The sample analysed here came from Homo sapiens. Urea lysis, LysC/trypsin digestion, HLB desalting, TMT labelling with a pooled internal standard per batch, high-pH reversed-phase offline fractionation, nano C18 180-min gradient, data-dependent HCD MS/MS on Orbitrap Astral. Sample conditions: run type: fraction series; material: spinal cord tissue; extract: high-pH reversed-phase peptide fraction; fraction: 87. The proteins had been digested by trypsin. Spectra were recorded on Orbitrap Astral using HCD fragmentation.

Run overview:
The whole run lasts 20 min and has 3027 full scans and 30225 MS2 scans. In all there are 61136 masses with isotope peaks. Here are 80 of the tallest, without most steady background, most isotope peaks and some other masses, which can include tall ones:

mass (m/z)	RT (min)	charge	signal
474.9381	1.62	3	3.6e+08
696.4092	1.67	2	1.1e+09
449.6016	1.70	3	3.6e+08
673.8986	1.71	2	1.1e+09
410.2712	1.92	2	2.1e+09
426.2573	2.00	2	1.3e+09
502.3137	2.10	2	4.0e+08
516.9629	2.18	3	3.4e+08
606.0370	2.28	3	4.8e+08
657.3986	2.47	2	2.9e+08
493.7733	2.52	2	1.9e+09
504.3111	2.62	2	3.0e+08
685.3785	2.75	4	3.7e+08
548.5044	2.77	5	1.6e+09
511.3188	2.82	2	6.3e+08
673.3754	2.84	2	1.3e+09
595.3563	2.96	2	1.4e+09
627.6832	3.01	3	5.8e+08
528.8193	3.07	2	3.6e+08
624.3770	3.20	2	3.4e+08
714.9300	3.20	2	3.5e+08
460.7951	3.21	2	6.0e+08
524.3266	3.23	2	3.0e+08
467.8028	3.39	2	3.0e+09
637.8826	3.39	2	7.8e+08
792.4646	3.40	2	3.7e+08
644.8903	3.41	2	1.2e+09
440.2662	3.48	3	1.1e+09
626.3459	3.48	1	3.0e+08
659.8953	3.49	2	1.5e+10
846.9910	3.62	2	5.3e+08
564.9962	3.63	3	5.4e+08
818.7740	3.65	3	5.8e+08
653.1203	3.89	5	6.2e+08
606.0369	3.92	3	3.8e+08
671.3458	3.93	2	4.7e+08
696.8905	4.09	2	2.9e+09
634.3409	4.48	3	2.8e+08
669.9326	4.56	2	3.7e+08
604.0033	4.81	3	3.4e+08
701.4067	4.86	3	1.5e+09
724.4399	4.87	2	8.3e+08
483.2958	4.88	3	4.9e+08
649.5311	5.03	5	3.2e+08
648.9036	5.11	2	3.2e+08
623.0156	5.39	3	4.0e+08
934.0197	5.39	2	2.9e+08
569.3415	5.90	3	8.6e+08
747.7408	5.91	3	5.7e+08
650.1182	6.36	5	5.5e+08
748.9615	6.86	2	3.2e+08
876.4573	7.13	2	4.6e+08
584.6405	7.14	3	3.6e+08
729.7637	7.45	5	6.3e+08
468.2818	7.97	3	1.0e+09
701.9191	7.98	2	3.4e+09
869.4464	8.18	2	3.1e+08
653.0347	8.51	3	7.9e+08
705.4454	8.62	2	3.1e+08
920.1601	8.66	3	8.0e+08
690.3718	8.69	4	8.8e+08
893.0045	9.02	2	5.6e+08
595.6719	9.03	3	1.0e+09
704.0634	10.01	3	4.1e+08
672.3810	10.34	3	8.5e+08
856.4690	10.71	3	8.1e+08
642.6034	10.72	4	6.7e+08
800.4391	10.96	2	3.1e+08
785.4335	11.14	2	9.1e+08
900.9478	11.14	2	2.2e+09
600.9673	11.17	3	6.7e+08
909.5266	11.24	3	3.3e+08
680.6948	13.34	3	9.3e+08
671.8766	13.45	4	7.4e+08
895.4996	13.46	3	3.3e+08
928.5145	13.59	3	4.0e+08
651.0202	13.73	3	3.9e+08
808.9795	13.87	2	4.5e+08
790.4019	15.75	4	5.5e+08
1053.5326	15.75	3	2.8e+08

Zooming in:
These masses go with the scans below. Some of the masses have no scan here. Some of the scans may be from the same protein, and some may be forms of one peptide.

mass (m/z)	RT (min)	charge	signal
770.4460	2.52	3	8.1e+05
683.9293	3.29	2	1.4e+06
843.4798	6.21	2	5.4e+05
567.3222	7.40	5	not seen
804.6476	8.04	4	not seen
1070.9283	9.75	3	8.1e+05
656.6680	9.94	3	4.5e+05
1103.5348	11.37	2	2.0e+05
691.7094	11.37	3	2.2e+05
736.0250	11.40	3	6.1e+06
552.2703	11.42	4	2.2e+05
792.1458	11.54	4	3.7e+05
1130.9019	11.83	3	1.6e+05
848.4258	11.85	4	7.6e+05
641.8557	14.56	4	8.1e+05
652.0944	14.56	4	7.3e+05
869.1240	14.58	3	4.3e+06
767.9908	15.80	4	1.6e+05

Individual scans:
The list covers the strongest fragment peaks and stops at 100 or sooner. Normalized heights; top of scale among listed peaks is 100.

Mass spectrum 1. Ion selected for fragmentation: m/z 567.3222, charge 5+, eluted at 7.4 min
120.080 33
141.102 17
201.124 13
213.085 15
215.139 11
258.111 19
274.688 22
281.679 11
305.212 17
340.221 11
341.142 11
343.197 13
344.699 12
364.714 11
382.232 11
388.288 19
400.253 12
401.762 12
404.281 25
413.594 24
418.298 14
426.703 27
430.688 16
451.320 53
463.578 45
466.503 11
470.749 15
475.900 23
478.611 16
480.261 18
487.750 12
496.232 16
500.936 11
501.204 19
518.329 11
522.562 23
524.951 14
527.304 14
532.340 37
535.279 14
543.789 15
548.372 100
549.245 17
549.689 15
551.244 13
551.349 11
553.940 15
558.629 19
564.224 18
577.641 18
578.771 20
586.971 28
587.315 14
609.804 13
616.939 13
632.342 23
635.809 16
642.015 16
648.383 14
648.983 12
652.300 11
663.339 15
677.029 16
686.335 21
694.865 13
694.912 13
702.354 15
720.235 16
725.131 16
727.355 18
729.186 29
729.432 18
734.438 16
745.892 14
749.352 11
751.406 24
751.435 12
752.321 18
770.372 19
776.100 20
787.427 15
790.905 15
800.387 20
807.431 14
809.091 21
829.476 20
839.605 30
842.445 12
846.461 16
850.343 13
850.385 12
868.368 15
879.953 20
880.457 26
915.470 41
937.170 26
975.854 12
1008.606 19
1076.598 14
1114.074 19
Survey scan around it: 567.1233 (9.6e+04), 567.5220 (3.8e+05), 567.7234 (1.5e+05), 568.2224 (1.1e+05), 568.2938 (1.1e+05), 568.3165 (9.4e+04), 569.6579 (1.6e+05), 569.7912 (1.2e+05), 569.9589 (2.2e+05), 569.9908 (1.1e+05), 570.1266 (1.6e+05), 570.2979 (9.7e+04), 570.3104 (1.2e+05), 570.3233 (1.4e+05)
Explained peaks: 274.69 (y2 2+), 305.21 (cleaved tag), 343.20 (internal-TIQ), 418.30 (b1), 451.32 (y1), 463.58 (b9 3+), 524.95 (b11 3+), 532.34 (b2), 548.37 (y2), 586.97 (b13 3+), 694.87 (b9 2+), 751.41 (b10 2+), 842.45 (b12-H2O 2+), 879.95 (b13 2+), 880.46 (b13 2+ 13C), 915.47 (b14 2+)
Potential peptides:
- (tmtpro)-INPLHQHEDIAEGAITIQPK(tmtpro) | strong

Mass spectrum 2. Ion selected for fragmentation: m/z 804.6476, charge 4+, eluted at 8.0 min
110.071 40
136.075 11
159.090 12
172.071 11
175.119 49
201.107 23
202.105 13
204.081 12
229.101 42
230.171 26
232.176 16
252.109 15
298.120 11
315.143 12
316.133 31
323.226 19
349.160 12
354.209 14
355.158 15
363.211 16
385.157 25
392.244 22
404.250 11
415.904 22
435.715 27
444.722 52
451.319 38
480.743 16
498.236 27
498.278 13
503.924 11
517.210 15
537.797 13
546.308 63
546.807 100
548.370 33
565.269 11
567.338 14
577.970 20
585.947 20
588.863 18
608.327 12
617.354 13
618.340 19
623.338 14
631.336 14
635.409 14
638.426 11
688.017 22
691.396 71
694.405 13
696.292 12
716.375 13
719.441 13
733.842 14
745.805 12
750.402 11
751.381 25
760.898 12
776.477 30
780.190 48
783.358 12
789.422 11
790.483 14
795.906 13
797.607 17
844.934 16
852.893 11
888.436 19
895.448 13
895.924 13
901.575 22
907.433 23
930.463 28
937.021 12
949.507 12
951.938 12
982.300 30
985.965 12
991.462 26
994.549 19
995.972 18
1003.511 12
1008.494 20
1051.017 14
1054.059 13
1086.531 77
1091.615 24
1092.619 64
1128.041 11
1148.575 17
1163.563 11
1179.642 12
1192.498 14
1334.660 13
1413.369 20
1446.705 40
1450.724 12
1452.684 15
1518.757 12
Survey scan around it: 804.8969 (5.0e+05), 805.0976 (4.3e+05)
Explained peaks: 110.07 (imm. H), 136.08 (imm. Y), 159.09 (imm. W), 175.12 (y1), 392.24 (b1), 435.72 (y7-H2O 2+), 444.72 (y7 2+), 618.34 (b3), 751.38 (y6), 888.44 (y7), 907.43 (b6), 1086.53 (y9), 1148.58 (b8), 1334.66 (b9)
Potential peptides:
- (tmtpro)-SPESDSIQWFHNGNLIPTHTQPSYR | strong

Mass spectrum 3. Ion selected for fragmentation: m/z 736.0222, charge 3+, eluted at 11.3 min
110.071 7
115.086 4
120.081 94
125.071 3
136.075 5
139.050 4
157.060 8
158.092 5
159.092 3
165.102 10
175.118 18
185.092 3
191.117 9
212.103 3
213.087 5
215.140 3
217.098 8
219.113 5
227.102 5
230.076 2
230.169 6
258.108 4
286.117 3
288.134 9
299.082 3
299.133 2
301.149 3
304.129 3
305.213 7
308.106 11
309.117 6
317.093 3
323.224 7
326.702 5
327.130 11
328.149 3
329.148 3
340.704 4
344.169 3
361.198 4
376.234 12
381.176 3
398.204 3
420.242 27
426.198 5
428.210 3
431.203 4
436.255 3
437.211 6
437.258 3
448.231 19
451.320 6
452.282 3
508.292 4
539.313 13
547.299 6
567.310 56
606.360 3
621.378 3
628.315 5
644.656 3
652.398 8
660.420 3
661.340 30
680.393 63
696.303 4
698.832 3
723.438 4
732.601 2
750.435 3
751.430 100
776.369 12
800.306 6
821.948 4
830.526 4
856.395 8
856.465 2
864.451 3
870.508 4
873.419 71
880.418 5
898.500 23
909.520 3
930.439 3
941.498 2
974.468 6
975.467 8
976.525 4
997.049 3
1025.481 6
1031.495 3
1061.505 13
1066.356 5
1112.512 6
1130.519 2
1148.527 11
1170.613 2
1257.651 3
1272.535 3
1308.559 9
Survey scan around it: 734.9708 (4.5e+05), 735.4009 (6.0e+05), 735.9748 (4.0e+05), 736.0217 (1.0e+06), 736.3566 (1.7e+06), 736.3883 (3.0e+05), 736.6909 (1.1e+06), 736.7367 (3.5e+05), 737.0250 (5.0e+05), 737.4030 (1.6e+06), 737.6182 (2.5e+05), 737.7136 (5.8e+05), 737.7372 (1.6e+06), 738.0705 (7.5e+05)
Explained peaks: 120.08 (imm. F), 158.09 (y1-NH3), 159.09 (imm. W), 175.12 (y1), 185.09 (internal-PD-CO), 191.12 (internal-AF-CO), 213.09 (internal-PD), 219.11 (internal-AF), 230.08 (internal-DN), 301.15 (internal-NVS), 305.21 (cleaved tag), 308.11 (internal-FC(cam)), 327.13 (internal-PDN), 344.17 (y2-NH3), 361.20 (y2), 420.24 (b1), 426.20 (internal-PDNV), 428.21 (y7-H2O 2+), 431.20 (y3-NH3), 437.21 (y7 2+), 448.23 (y3), 539.31 (a2), 547.30 (y4), 567.31 (b2), 652.40 (a3), 661.34 (y5), 680.39 (b3), 723.44 (a4), 751.43 (b4), 776.37 (y6), 856.40 (y7-NH3), 870.51 (a5), 873.42 (y7), 898.50 (b5), 974.47 (y8), 1061.51 (y9), 1130.52 (y10-H2O), 1148.53 (y10), 1308.56 (y11)
Potential peptides:
- (tmtpro)-DFIAFC(cam)SSTPDNVSWR | very strong

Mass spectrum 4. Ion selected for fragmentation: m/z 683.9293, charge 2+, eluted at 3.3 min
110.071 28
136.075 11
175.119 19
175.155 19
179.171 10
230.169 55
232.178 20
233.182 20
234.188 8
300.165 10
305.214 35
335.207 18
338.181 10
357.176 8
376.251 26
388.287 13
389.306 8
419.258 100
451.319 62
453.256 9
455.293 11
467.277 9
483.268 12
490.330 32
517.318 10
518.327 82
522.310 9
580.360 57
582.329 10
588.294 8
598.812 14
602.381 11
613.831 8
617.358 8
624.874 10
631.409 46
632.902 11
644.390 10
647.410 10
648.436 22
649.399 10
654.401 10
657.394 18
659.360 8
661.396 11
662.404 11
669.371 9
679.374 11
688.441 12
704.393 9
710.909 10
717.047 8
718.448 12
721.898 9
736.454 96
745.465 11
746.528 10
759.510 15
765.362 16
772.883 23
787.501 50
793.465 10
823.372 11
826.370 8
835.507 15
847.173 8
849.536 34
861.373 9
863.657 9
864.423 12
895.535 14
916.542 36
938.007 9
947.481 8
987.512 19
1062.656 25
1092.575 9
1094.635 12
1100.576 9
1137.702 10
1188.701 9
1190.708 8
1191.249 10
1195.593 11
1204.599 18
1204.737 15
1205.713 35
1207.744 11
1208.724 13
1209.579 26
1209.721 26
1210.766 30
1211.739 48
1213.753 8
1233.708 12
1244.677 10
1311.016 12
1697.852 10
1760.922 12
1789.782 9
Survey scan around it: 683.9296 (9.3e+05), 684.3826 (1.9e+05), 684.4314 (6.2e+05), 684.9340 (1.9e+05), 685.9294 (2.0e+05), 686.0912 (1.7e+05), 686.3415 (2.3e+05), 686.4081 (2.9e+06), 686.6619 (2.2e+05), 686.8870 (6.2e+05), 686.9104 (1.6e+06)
Explained peaks: 305.21 (cleaved tag), 376.25 (b1), 451.32 (y1), 490.33 (a3), 518.33 (b3), 631.41 (b4), 718.45 (b5), 736.45 (y4), 849.54 (y5), 916.54 (b7)
Potential peptides:
- (tmtpro)-AAAISTPK(tmtpro) | weak

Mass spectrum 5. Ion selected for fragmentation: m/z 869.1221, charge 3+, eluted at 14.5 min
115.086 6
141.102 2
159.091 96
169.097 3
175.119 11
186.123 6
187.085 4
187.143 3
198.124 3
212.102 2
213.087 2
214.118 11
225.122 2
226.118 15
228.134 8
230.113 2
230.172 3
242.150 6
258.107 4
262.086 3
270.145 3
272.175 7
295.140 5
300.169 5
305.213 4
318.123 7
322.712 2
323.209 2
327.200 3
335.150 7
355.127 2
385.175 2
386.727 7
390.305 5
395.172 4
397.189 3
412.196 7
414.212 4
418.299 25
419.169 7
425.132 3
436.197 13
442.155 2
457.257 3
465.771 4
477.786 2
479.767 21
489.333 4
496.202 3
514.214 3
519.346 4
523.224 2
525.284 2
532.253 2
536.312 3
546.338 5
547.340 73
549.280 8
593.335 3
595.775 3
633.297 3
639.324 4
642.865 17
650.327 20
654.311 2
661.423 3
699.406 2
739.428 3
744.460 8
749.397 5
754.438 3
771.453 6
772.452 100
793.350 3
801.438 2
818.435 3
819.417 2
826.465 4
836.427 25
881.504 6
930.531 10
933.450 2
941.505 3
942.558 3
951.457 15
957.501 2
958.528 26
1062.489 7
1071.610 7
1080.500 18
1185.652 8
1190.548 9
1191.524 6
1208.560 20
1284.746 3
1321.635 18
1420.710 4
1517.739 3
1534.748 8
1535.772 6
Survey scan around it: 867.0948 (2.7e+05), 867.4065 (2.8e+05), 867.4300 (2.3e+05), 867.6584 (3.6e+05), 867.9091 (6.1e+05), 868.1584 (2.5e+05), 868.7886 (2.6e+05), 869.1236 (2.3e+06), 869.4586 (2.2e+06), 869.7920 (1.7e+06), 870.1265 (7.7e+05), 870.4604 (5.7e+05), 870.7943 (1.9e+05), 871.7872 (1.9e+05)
Explained peaks: 159.09 (imm. W), 175.12 (y1), 186.12 (internal-NV-CO), 198.12 (internal-PQ-CO), 214.12 (internal-NV), 226.12 (internal-PQ), 228.13 (internal-IN), 230.11 (internal-QE-CO), 242.15 (internal-LQ), 258.11 (internal-QE), 262.09 (internal-TC(cam)), 272.18 (internal-WI-CO), 300.17 (internal-WI), 305.21 (cleaved tag), 318.12 (y2-NH3), 327.20 (internal-INV), 335.15 (y2), 390.31 (a1), 412.20 (internal-PQW), 414.21 (internal-WIN), 418.30 (b1), 419.17 (y3-NH3), 436.20 (y3), 519.35 (a2), 525.28 (internal-PQWI), 532.25 (y4-NH3), 547.34 (b2), 549.28 (y4), 595.78 (y10-H2O 2+), 633.30 (y5-NH3), 639.32 (internal-PQWIN), 650.33 (y5), 744.46 (a4), 749.40 (y6), 754.44 (b4-H2O), 772.45 (b4), 836.43 (y7), 930.53 (a5), 933.45 (y8-H2O), 941.51 (b5-NH3), 951.46 (y8), 958.53 (b5), 1062.49 (y9-H2O), 1071.61 (b6), 1080.50 (y9), 1185.65 (b7), 1190.55 (y10-H2O), 1191.52 (y10-NH3), 1208.56 (y10), 1321.64 (y11), 1420.71 (y12), 1517.74 (y13-NH3), 1534.75 (y13)
Potential peptides:
- (tmtpro)-LEPQWINVLQEDSVTLTC(cam)R | very strong

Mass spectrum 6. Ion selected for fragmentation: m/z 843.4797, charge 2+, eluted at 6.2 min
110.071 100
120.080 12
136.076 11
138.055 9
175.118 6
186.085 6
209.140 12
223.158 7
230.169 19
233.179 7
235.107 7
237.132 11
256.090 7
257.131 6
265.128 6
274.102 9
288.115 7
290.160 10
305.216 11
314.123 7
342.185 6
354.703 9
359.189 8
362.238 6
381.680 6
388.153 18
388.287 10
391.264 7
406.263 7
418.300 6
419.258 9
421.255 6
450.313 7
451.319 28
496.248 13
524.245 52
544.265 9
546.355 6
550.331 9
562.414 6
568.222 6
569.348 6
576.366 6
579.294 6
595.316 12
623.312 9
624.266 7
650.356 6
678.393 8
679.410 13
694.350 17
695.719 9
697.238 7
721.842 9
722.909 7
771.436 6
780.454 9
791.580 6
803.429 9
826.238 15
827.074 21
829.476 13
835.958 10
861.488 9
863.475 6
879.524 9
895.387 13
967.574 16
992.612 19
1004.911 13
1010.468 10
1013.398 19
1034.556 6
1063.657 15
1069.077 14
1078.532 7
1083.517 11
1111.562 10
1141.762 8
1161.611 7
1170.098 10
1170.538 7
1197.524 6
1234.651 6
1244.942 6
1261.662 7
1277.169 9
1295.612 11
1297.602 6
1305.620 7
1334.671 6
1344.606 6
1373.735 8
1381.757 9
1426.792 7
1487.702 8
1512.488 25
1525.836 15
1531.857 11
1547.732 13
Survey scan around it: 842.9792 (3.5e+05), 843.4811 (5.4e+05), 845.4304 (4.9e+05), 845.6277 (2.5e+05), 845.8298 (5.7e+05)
Explained peaks: 110.07 (imm. H), 256.09 (b3-H2O), 274.10 (b3), 305.22 (cleaved tag), 421.26 (internal-IHVA), 451.32 (y1), 496.25 (a5), 524.25 (b5), 595.32 (a6), 623.31 (b6), 679.41 (y4), 694.35 (b7), 780.45 (y5), 879.52 (y6), 992.61 (y7), 1063.66 (y8)
Potential peptides:
- (ac)-SSGIHVALVTGGNK(tmtpro) | very strong

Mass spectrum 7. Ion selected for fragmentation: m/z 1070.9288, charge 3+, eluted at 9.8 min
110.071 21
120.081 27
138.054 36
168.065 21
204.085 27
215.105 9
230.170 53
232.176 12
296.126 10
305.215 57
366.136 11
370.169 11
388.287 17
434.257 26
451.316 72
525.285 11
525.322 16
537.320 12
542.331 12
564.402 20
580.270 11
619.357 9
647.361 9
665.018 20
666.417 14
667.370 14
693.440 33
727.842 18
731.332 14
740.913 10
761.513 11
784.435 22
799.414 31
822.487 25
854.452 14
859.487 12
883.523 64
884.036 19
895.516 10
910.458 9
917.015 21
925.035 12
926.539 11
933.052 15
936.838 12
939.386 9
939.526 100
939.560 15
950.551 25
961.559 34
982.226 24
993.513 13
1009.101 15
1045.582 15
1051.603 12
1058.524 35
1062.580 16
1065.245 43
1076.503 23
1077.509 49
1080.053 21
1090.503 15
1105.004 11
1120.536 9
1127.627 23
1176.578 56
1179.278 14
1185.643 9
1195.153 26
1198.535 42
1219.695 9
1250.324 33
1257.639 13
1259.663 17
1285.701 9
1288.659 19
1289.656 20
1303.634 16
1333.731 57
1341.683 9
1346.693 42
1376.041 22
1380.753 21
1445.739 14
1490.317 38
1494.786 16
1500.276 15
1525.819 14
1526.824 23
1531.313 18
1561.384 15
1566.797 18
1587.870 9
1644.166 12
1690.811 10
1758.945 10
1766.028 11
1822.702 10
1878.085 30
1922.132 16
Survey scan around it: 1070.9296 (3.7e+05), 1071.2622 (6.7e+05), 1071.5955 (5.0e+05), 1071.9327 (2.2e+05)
Explained peaks: 305.22 (cleaved tag), 434.26 (b1), 451.32 (y1), 564.40 (y2), 667.37 (y9 2+), 693.44 (y3), 799.41 (b4), 822.49 (y4), 883.52 (y10 2+), 933.05 (y11 2+), 939.53 (b11 2+), 950.55 (y5), 961.56 (y12 2+), 1009.10 (y13-H2O 2+), 1051.60 (y6), 1065.25 (p-NH3 3+), 1077.51 (b6), 1176.58 (b7), 1195.15 (b16 2+), 1259.66 (b17 2+), 1289.66 (b8), 1333.73 (y9), 1346.69 (b9), 1380.75 (b19 2+), 1445.74 (b10), 1766.03 (y10), 1878.09 (b11), 1922.13 (y12)
Potential peptides:
- (tmtpro)-ETTYYDVLGVK(tmtpro)PNATQEELK(tmtpro) | very strong

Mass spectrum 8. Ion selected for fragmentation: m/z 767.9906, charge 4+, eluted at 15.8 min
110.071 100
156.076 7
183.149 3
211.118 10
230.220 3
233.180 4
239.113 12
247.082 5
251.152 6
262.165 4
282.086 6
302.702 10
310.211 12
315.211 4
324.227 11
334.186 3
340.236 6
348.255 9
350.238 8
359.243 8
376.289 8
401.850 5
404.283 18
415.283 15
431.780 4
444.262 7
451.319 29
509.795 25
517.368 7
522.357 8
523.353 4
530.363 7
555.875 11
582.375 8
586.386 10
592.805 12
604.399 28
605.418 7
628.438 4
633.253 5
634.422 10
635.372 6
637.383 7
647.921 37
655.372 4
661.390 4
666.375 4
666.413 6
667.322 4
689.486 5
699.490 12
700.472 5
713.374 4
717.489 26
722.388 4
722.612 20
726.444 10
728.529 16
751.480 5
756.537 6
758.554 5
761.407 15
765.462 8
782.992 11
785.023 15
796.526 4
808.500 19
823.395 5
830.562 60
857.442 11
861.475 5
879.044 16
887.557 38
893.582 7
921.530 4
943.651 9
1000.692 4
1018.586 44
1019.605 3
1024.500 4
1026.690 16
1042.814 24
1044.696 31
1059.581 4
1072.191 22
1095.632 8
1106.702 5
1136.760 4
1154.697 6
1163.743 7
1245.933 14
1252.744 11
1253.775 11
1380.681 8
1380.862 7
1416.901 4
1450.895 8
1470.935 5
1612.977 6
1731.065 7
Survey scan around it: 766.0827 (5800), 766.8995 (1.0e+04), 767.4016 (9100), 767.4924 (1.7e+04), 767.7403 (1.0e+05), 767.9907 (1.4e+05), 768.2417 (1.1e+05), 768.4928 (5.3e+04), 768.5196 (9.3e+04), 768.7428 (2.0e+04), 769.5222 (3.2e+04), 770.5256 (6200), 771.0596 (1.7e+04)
Explained peaks: 110.07 (imm. H), 211.12 (internal-TH-CO), 239.11 (internal-TH), 251.15 (internal-HL), 324.23 (internal-LPL), 376.29 (a1), 404.28 (b1), 451.32 (y1), 509.80 (y7 2+), 517.37 (b2), 522.36 (y2), 530.36 (internal-K(tmtpro)P), 582.38 (b8-H2O 2+), 586.39 (b3-H2O), 604.40 (b3), 637.38 (y3), 647.92 (b9 2+), 689.49 (a4), 700.47 (internal-LK(tmtpro)PG), 717.49 (b4), 830.56 (b5), 879.04 (y11-NH3 2+), 887.56 (y11 2+), 921.53 (y6), 943.65 (b6), 1018.59 (y7), 1026.69 (b7-H2O), 1044.70 (b7), 1163.74 (b8-H2O), 1450.90 (y8)
Potential peptides:
- (tmtpro)-VISLLLTHLPLLK(tmtpro)PGNLDAK(tmtpro) with an M+1 precursor | very strong

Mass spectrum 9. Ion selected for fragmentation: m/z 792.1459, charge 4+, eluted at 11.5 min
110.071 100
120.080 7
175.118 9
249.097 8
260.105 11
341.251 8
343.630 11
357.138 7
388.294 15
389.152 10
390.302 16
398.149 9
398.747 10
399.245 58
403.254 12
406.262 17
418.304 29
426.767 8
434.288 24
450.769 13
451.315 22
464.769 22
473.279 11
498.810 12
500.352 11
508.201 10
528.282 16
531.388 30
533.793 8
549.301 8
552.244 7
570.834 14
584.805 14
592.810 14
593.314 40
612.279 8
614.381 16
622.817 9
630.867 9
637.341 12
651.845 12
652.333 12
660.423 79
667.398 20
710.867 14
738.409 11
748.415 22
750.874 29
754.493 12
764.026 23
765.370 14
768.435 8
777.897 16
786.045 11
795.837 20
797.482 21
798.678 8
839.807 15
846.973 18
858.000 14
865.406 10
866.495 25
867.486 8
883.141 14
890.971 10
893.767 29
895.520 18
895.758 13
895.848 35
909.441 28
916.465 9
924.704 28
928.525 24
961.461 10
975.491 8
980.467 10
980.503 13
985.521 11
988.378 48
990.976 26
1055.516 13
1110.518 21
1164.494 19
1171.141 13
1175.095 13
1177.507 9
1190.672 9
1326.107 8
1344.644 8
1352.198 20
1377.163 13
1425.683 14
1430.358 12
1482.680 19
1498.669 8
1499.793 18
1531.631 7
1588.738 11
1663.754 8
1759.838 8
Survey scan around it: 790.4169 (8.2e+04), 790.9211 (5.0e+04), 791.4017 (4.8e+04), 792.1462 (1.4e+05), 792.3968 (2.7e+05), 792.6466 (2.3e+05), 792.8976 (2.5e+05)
Explained peaks: 110.07 (imm. H), 120.08 (imm. F), 389.15 (internal-MQE), 390.30 (a1), 398.15 (internal-EHM), 399.25 (b4 2+), 418.30 (b1), 434.29 (y4 2+), 451.32 (y1), 464.77 (b5 2+), 498.81 (y5 2+), 531.39 (b2), 584.81 (b7-NH3 2+), 593.31 (b7 2+), 660.42 (b3), 754.49 (y3), 797.48 (b4), 865.41 (y11-NH3 2+), 909.44 (y12 2+), 928.53 (b5), 990.98 (y13 2+), 1055.52 (y14 2+), 1110.52 (y15-H2O 2+), 1499.79 (y9)
Potential peptides:
- (tmtpro)-LIEHMQEYAC(cam)SC(cam)DVEEIFRK(tmtpro) | very strong

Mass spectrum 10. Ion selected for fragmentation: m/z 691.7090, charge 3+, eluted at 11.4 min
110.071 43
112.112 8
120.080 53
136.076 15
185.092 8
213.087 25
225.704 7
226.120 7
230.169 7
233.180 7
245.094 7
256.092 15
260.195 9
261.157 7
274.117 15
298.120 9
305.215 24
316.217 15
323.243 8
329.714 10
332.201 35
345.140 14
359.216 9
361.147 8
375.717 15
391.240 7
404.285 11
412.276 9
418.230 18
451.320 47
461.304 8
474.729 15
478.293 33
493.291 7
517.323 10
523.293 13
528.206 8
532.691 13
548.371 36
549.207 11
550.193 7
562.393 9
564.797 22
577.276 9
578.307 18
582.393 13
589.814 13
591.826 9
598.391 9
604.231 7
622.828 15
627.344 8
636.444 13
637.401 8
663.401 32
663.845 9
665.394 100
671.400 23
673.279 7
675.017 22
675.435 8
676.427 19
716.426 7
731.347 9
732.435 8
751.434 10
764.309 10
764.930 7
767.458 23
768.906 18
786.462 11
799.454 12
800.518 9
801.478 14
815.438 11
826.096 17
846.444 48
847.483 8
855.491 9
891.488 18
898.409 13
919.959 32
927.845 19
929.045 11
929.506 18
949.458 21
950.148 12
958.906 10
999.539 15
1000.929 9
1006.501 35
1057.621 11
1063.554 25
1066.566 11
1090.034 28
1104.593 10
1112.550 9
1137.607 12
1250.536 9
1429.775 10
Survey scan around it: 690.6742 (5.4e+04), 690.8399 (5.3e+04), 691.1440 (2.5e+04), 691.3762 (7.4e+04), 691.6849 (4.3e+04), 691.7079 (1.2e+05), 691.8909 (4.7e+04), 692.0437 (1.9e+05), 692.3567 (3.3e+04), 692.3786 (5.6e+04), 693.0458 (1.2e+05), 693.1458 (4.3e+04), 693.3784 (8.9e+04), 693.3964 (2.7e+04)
Explained peaks: 120.08 (imm. F), 305.22 (cleaved tag), 332.20 (y3 2+), 375.72 (y4 2+), 404.29 (b1), 451.32 (y1), 591.83 (y8 2+), 637.40 (a3), 663.40 (y3), 665.39 (b3), 732.44 (y4-H2O), 891.49 (b5), 1006.50 (b6), 1063.55 (b7)
Potential peptides:
- (tmtpro)-VNFPEN(deam)GFLSPDK(tmtpro) | very strong

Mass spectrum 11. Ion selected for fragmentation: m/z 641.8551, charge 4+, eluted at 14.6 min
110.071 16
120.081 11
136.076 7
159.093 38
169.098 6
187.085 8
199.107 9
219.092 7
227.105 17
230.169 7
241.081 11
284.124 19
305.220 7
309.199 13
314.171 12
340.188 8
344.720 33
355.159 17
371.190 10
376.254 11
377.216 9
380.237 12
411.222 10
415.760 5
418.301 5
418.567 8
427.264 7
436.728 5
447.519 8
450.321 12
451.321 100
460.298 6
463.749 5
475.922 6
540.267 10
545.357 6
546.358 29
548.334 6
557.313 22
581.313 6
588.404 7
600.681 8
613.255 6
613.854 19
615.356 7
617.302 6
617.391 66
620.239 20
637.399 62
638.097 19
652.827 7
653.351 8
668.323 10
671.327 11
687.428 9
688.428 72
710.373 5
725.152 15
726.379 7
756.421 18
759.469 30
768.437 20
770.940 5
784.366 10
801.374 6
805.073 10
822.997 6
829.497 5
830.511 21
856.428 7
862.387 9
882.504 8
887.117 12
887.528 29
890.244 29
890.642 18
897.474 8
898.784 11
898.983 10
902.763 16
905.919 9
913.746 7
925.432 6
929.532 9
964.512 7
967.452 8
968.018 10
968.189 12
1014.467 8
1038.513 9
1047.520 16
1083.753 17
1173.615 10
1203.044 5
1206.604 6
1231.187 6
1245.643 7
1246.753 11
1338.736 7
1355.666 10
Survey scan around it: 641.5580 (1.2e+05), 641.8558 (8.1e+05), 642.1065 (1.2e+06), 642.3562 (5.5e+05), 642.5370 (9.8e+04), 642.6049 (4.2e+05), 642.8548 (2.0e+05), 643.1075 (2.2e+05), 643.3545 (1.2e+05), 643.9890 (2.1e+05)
Explained peaks: 159.09 (imm. W), 284.12 (internal-GPE), 314.17 (internal-ELA), 340.19 (internal-PEL), 355.16 (internal-AGPE), 371.19 (internal-ELQ), 376.25 (b1), 411.22 (internal-PELA), 451.32 (y1), 540.27 (internal-PELAE), 546.36 (b3), 617.39 (b4), 637.40 (y2), 653.35 (internal-PELAEL), 688.43 (b5), 759.47 (b6), 768.44 (y3), 830.51 (b7), 887.53 (b8), 897.47 (y4)
Potential peptides:
- (tmtpro)-ALGAAAAGPELAELQEMWK(tmtpro) | very strong

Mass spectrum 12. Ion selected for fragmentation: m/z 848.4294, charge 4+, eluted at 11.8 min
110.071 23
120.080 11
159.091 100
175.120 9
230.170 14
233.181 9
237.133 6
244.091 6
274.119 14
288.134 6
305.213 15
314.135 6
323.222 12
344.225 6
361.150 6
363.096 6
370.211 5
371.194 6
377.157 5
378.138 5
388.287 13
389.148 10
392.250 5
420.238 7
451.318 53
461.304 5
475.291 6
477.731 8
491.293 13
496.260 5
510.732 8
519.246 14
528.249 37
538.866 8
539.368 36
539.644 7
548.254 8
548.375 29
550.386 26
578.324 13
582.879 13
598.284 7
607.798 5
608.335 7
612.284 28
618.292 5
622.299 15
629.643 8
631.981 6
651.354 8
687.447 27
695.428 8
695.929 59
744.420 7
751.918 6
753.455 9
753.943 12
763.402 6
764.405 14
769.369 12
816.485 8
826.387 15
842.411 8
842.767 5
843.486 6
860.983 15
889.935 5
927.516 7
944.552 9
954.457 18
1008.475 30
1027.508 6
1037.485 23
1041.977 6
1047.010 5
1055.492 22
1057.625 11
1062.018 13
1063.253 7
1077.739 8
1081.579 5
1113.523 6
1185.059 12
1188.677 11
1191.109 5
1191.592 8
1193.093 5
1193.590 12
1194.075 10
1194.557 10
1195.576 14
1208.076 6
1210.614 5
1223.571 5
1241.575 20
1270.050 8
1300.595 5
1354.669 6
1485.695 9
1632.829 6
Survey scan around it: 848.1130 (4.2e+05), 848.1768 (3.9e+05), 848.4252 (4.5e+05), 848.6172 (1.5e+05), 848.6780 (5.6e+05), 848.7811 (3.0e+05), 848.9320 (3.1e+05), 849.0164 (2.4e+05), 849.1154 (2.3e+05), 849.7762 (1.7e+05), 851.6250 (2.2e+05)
Explained peaks: 159.09 (imm. W), 305.21 (cleaved tag), 314.14 (internal-PES), 363.10 (internal-SDC(cam)), 389.15 (internal-DWS), 451.32 (y1), 491.29 (b1), 539.37 (y4 2+), 548.38 (y2), 578.32 (b2), 582.88 (y5 2+), 695.93 (y7 2+), 753.46 (y8 2+), 764.41 (b3), 843.49 (internal-PESPK(tmtpro)), 860.98 (y10 2+), 1008.48 (b5), 1077.74 (y4), 1194.56 (b6)
Potential peptides:
- (tmtpro)-WSWEDWSDC(cam)LSQDPESPK(tmtpro)PK(tmtpro) with an M+1 precursor | very strong

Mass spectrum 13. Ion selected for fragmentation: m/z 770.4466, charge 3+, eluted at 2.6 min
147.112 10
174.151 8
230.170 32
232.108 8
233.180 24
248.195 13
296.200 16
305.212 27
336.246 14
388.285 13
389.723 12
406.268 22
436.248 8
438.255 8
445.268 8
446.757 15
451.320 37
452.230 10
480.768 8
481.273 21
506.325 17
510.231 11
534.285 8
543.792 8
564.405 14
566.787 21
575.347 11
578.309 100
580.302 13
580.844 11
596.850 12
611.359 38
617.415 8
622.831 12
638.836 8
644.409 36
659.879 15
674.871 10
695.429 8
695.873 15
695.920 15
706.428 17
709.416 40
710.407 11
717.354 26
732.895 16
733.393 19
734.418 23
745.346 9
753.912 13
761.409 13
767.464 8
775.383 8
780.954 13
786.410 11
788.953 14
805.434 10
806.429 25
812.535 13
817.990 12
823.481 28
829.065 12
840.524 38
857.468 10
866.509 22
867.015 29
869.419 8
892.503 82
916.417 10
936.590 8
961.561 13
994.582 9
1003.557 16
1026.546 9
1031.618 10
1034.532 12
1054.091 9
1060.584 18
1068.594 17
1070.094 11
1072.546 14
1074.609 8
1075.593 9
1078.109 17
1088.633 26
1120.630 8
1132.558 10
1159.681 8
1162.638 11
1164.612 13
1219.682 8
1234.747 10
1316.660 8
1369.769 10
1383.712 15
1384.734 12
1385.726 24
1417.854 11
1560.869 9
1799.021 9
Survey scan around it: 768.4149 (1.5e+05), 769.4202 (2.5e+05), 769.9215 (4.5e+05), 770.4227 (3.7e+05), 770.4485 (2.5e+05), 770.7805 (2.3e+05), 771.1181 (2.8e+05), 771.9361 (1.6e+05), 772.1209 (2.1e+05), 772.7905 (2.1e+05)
Explained peaks: 305.21 (cleaved tag), 389.72 (y4-NH3 2+), 406.27 (b1), 445.27 (b2-H2O), 446.76 (y5 2+), 451.32 (y1), 578.31 (b3), 611.36 (b6 2+), 644.41 (internal-PNK(tmtpro)), 659.88 (b7 2+), 709.42 (b8 2+), 817.99 (y9 2+), 840.52 (internal-PNK(tmtpro)PV), 866.51 (y10 2+), 867.02 (y10 2+ 13C), 892.50 (y5), 1088.63 (y7), 1417.85 (b8)
Potential peptides:
- (tmtpro)-TGDPNK(tmtpro)PVPQDTK(tmtpro) | very strong

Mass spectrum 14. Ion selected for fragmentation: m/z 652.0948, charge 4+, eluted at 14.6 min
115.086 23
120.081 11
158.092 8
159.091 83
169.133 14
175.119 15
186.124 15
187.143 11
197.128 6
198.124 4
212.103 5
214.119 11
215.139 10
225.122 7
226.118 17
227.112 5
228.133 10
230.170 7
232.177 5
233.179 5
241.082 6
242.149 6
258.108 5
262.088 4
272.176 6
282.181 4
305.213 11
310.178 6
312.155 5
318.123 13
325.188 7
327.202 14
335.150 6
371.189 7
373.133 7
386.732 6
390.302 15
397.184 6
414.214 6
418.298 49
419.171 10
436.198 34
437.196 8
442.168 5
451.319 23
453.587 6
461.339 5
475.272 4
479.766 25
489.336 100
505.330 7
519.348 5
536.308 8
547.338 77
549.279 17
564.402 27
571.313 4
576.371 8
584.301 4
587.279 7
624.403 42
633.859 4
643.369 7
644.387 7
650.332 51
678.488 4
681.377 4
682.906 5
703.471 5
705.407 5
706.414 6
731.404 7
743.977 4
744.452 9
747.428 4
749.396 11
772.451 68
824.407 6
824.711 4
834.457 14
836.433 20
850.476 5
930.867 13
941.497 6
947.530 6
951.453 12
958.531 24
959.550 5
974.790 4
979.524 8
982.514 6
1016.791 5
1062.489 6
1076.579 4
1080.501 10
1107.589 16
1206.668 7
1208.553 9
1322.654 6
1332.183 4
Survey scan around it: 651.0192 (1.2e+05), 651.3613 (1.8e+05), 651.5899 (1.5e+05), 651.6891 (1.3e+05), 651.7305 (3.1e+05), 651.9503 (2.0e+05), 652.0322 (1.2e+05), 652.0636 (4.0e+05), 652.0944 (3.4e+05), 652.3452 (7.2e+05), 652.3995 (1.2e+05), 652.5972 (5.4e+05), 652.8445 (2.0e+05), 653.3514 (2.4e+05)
The same neutral mass as scan 5, at another charge and at about the same time. Shared peaks include scan 5's y3, y4, y5, y6, y7, y8, y9 and y10.
Explained peaks: 158.09 (y1-NH3), 159.09 (imm. W), 175.12 (y1), 186.12 (internal-NV-CO), 187.14 (internal-TL-CO), 197.13 (internal-TL-H2O), 198.12 (internal-PQ-CO), 214.12 (internal-NV), 215.14 (internal-TL), 226.12 (internal-PQ), 228.13 (internal-IN), 242.15 (internal-LQ), 258.11 (internal-QE), 305.21 (cleaved tag), 318.12 (y2-NH3), 327.20 (internal-INV), 335.15 (y2), 371.19 (internal-LQE), 373.13 (internal-QED), 390.30 (a1), 414.21 (internal-WIN), 418.30 (b1), 419.17 (y3-NH3), 436.20 (y3), 519.35 (a2), 547.34 (b2), 549.28 (y4), 644.39 (b3), 650.33 (y5), 744.45 (a4), 749.40 (y6), 772.45 (b4), 824.41 (y14 2+), 836.43 (y7), 941.50 (b5-NH3), 951.45 (y8), 958.53 (b5), 1062.49 (y9-H2O), 1080.50 (y9), 1208.55 (y10)
Potential peptides:
- (tmtpro)-LEPQWINVLQEDSVTLTC(cam)R | very strong

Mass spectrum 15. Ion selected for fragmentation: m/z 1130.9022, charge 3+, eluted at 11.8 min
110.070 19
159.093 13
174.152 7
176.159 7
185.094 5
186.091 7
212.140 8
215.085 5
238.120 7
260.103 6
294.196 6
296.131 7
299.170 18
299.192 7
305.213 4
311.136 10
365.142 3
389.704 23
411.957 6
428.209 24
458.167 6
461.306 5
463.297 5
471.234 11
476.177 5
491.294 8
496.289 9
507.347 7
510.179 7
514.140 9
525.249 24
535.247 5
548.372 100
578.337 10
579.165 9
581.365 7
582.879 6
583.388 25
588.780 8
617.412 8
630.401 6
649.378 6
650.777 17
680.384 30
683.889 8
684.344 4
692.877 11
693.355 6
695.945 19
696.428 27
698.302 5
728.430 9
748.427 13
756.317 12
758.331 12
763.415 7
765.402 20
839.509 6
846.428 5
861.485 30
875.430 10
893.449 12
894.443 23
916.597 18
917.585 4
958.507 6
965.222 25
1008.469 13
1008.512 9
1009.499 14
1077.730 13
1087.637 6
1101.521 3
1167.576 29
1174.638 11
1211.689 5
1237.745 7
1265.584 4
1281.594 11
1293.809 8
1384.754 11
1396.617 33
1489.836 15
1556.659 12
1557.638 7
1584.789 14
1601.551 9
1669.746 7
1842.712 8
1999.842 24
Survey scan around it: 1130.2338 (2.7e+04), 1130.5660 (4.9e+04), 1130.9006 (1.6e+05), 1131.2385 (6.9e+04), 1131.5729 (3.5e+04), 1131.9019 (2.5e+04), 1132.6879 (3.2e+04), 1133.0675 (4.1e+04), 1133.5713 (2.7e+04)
Explained peaks: 159.09 (imm. W), 305.21 (cleaved tag), 463.30 (a1), 491.29 (b1), 548.37 (y2), 578.34 (b2), 582.88 (y5 2+), 875.43 (b4-H2O), 893.45 (b4), 1008.47 (b5), 1077.73 (y4), 1281.59 (b7), 1293.81 (y6), 1396.62 (b8), 1556.66 (b9), 1669.75 (b10), 1999.84 (b13)
Potential peptides:
- (tmtpro)-WSWEDWSDC(cam)LSQDPESPK(tmtpro)PK(tmtpro) with an M+1 precursor | very strong

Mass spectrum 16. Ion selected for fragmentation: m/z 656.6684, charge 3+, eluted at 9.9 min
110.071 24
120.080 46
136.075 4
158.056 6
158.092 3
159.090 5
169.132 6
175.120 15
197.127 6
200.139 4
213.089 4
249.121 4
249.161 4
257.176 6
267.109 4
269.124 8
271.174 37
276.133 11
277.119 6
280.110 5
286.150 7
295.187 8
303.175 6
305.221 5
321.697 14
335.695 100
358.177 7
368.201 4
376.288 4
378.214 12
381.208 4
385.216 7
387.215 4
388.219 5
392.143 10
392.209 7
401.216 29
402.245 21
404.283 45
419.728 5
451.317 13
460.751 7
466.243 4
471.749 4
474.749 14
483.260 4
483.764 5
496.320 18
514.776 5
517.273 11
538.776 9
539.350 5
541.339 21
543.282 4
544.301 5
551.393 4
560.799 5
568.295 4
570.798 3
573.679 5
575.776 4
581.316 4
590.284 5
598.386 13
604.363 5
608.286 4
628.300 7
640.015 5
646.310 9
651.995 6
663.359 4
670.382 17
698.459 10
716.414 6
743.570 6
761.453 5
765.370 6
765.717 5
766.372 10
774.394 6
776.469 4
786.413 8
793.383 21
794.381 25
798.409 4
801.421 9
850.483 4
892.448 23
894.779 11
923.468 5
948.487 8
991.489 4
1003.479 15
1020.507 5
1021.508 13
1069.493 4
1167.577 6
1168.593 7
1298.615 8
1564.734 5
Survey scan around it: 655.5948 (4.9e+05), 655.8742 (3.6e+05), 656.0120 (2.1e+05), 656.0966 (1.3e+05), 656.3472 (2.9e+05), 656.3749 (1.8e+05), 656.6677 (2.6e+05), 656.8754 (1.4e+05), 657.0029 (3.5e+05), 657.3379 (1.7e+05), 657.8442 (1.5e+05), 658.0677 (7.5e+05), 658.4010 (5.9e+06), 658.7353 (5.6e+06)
Explained peaks: 110.07 (imm. H), 120.08 (imm. F), 158.09 (y1-NH3), 175.12 (y1), 249.12 (internal-FE-CO), 267.11 (internal-HE), 271.17 (b2 2+), 276.13 (internal-FQ), 277.12 (internal-FE), 286.15 (y2-NH3), 303.18 (y2), 335.70 (b3 2+), 376.29 (a1), 385.22 (y3-NH3), 392.14 (internal-FED), 392.21 (b4-H2O 2+), 401.22 (b4 2+), 402.25 (y3), 404.28 (b1), 474.75 (b5 2+), 517.27 (y4), 538.78 (b6 2+), 541.34 (b2), 575.78 (y9-NH3 2+), 628.30 (y5-H2O), 646.31 (y5), 670.38 (b3), 793.38 (y6), 801.42 (b4), 892.45 (y7), 948.49 (b5), 1003.48 (y8-NH3), 1020.51 (y8), 1167.58 (y9), 1298.62 (y10), 1564.73 (y12)
Potential peptides:
- (tmtpro)-VHEMFQVFEDVQR | very strong

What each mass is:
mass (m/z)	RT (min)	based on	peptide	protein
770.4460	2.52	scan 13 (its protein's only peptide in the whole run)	(tmtpro)-TGDPNK(tmtpro)PVPQDTK(tmtpro)	NLGN3 (rests on one peptide)
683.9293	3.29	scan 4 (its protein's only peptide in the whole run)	(tmtpro)-AAAISTPK(tmtpro) (only a guess)	RGS1, if the peptide is right (rests on one peptide)
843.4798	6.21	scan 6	(ac)-SSGIHVALVTGGNK(tmtpro)	CBR1
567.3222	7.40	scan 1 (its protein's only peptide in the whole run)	(tmtpro)-INPLHQHEDIAEGAITIQPK(tmtpro)	GRM7 (rests on one peptide)
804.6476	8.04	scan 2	(tmtpro)-SPESDSIQWFHNGNLIPTHTQPSYR	FCGR2C (or a close relative)
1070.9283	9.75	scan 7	(tmtpro)-ETTYYDVLGVK(tmtpro)PNATQEELK(tmtpro)	DNAJA1
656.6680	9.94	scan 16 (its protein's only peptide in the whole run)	(tmtpro)-VHEMFQVFEDVQR	ABCD1 (rests on one peptide)
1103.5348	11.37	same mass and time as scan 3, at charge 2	(tmtpro)-DFIAFC(cam)SSTPDNVSWR	CASP1
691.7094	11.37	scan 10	(tmtpro)-VNFPEN(deam)GFLSPDK(tmtpro)	DNAJA1
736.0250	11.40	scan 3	(tmtpro)-DFIAFC(cam)SSTPDNVSWR	CASP1
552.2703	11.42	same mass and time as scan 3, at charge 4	(tmtpro)-DFIAFC(cam)SSTPDNVSWR	CASP1
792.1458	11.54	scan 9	(tmtpro)-LIEHMQEYAC(cam)SC(cam)DVEEIFRK(tmtpro)	CASP1
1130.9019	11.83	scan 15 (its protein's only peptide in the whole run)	(tmtpro)-WSWEDWSDC(cam)LSQDPESPK(tmtpro)PK(tmtpro) with an M+1 precursor	NCBP1 (rests on one peptide)
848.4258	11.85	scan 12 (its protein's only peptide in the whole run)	(tmtpro)-WSWEDWSDC(cam)LSQDPESPK(tmtpro)PK(tmtpro) with an M+1 precursor	NCBP1 (rests on one peptide)
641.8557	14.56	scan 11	(tmtpro)-ALGAAAAGPELAELQEMWK(tmtpro)	SPTBN2
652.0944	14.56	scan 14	(tmtpro)-LEPQWINVLQEDSVTLTC(cam)R	FCGR2C (or a close relative)
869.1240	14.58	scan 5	(tmtpro)-LEPQWINVLQEDSVTLTC(cam)R	FCGR2C (or a close relative)
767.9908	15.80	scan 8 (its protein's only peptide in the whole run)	(tmtpro)-VISLLLTHLPLLK(tmtpro)PGNLDAK(tmtpro) with an M+1 precursor	SAMD4A (rests on one peptide)

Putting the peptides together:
- Scans 2, 5 and 14: 2 peptides of Low affinity immunoglobulin gamma Fc region receptor II-c (FCGR2C, P31995). These scans cover residues 54-72 and 76-100 of its 323 residues. Each could also come from a close relative.
- Scans 3 and 9: 2 peptides of Caspase-1 (CASP1, P29466). These scans cover residues 326-341 and 353-372 of its 404 residues.
- Scans 7 and 10: 2 peptides of DnaJ homolog subfamily A member 1 (DNAJA1, P31689). These scans cover residues 4-23 and 326-338 of its 397 residues.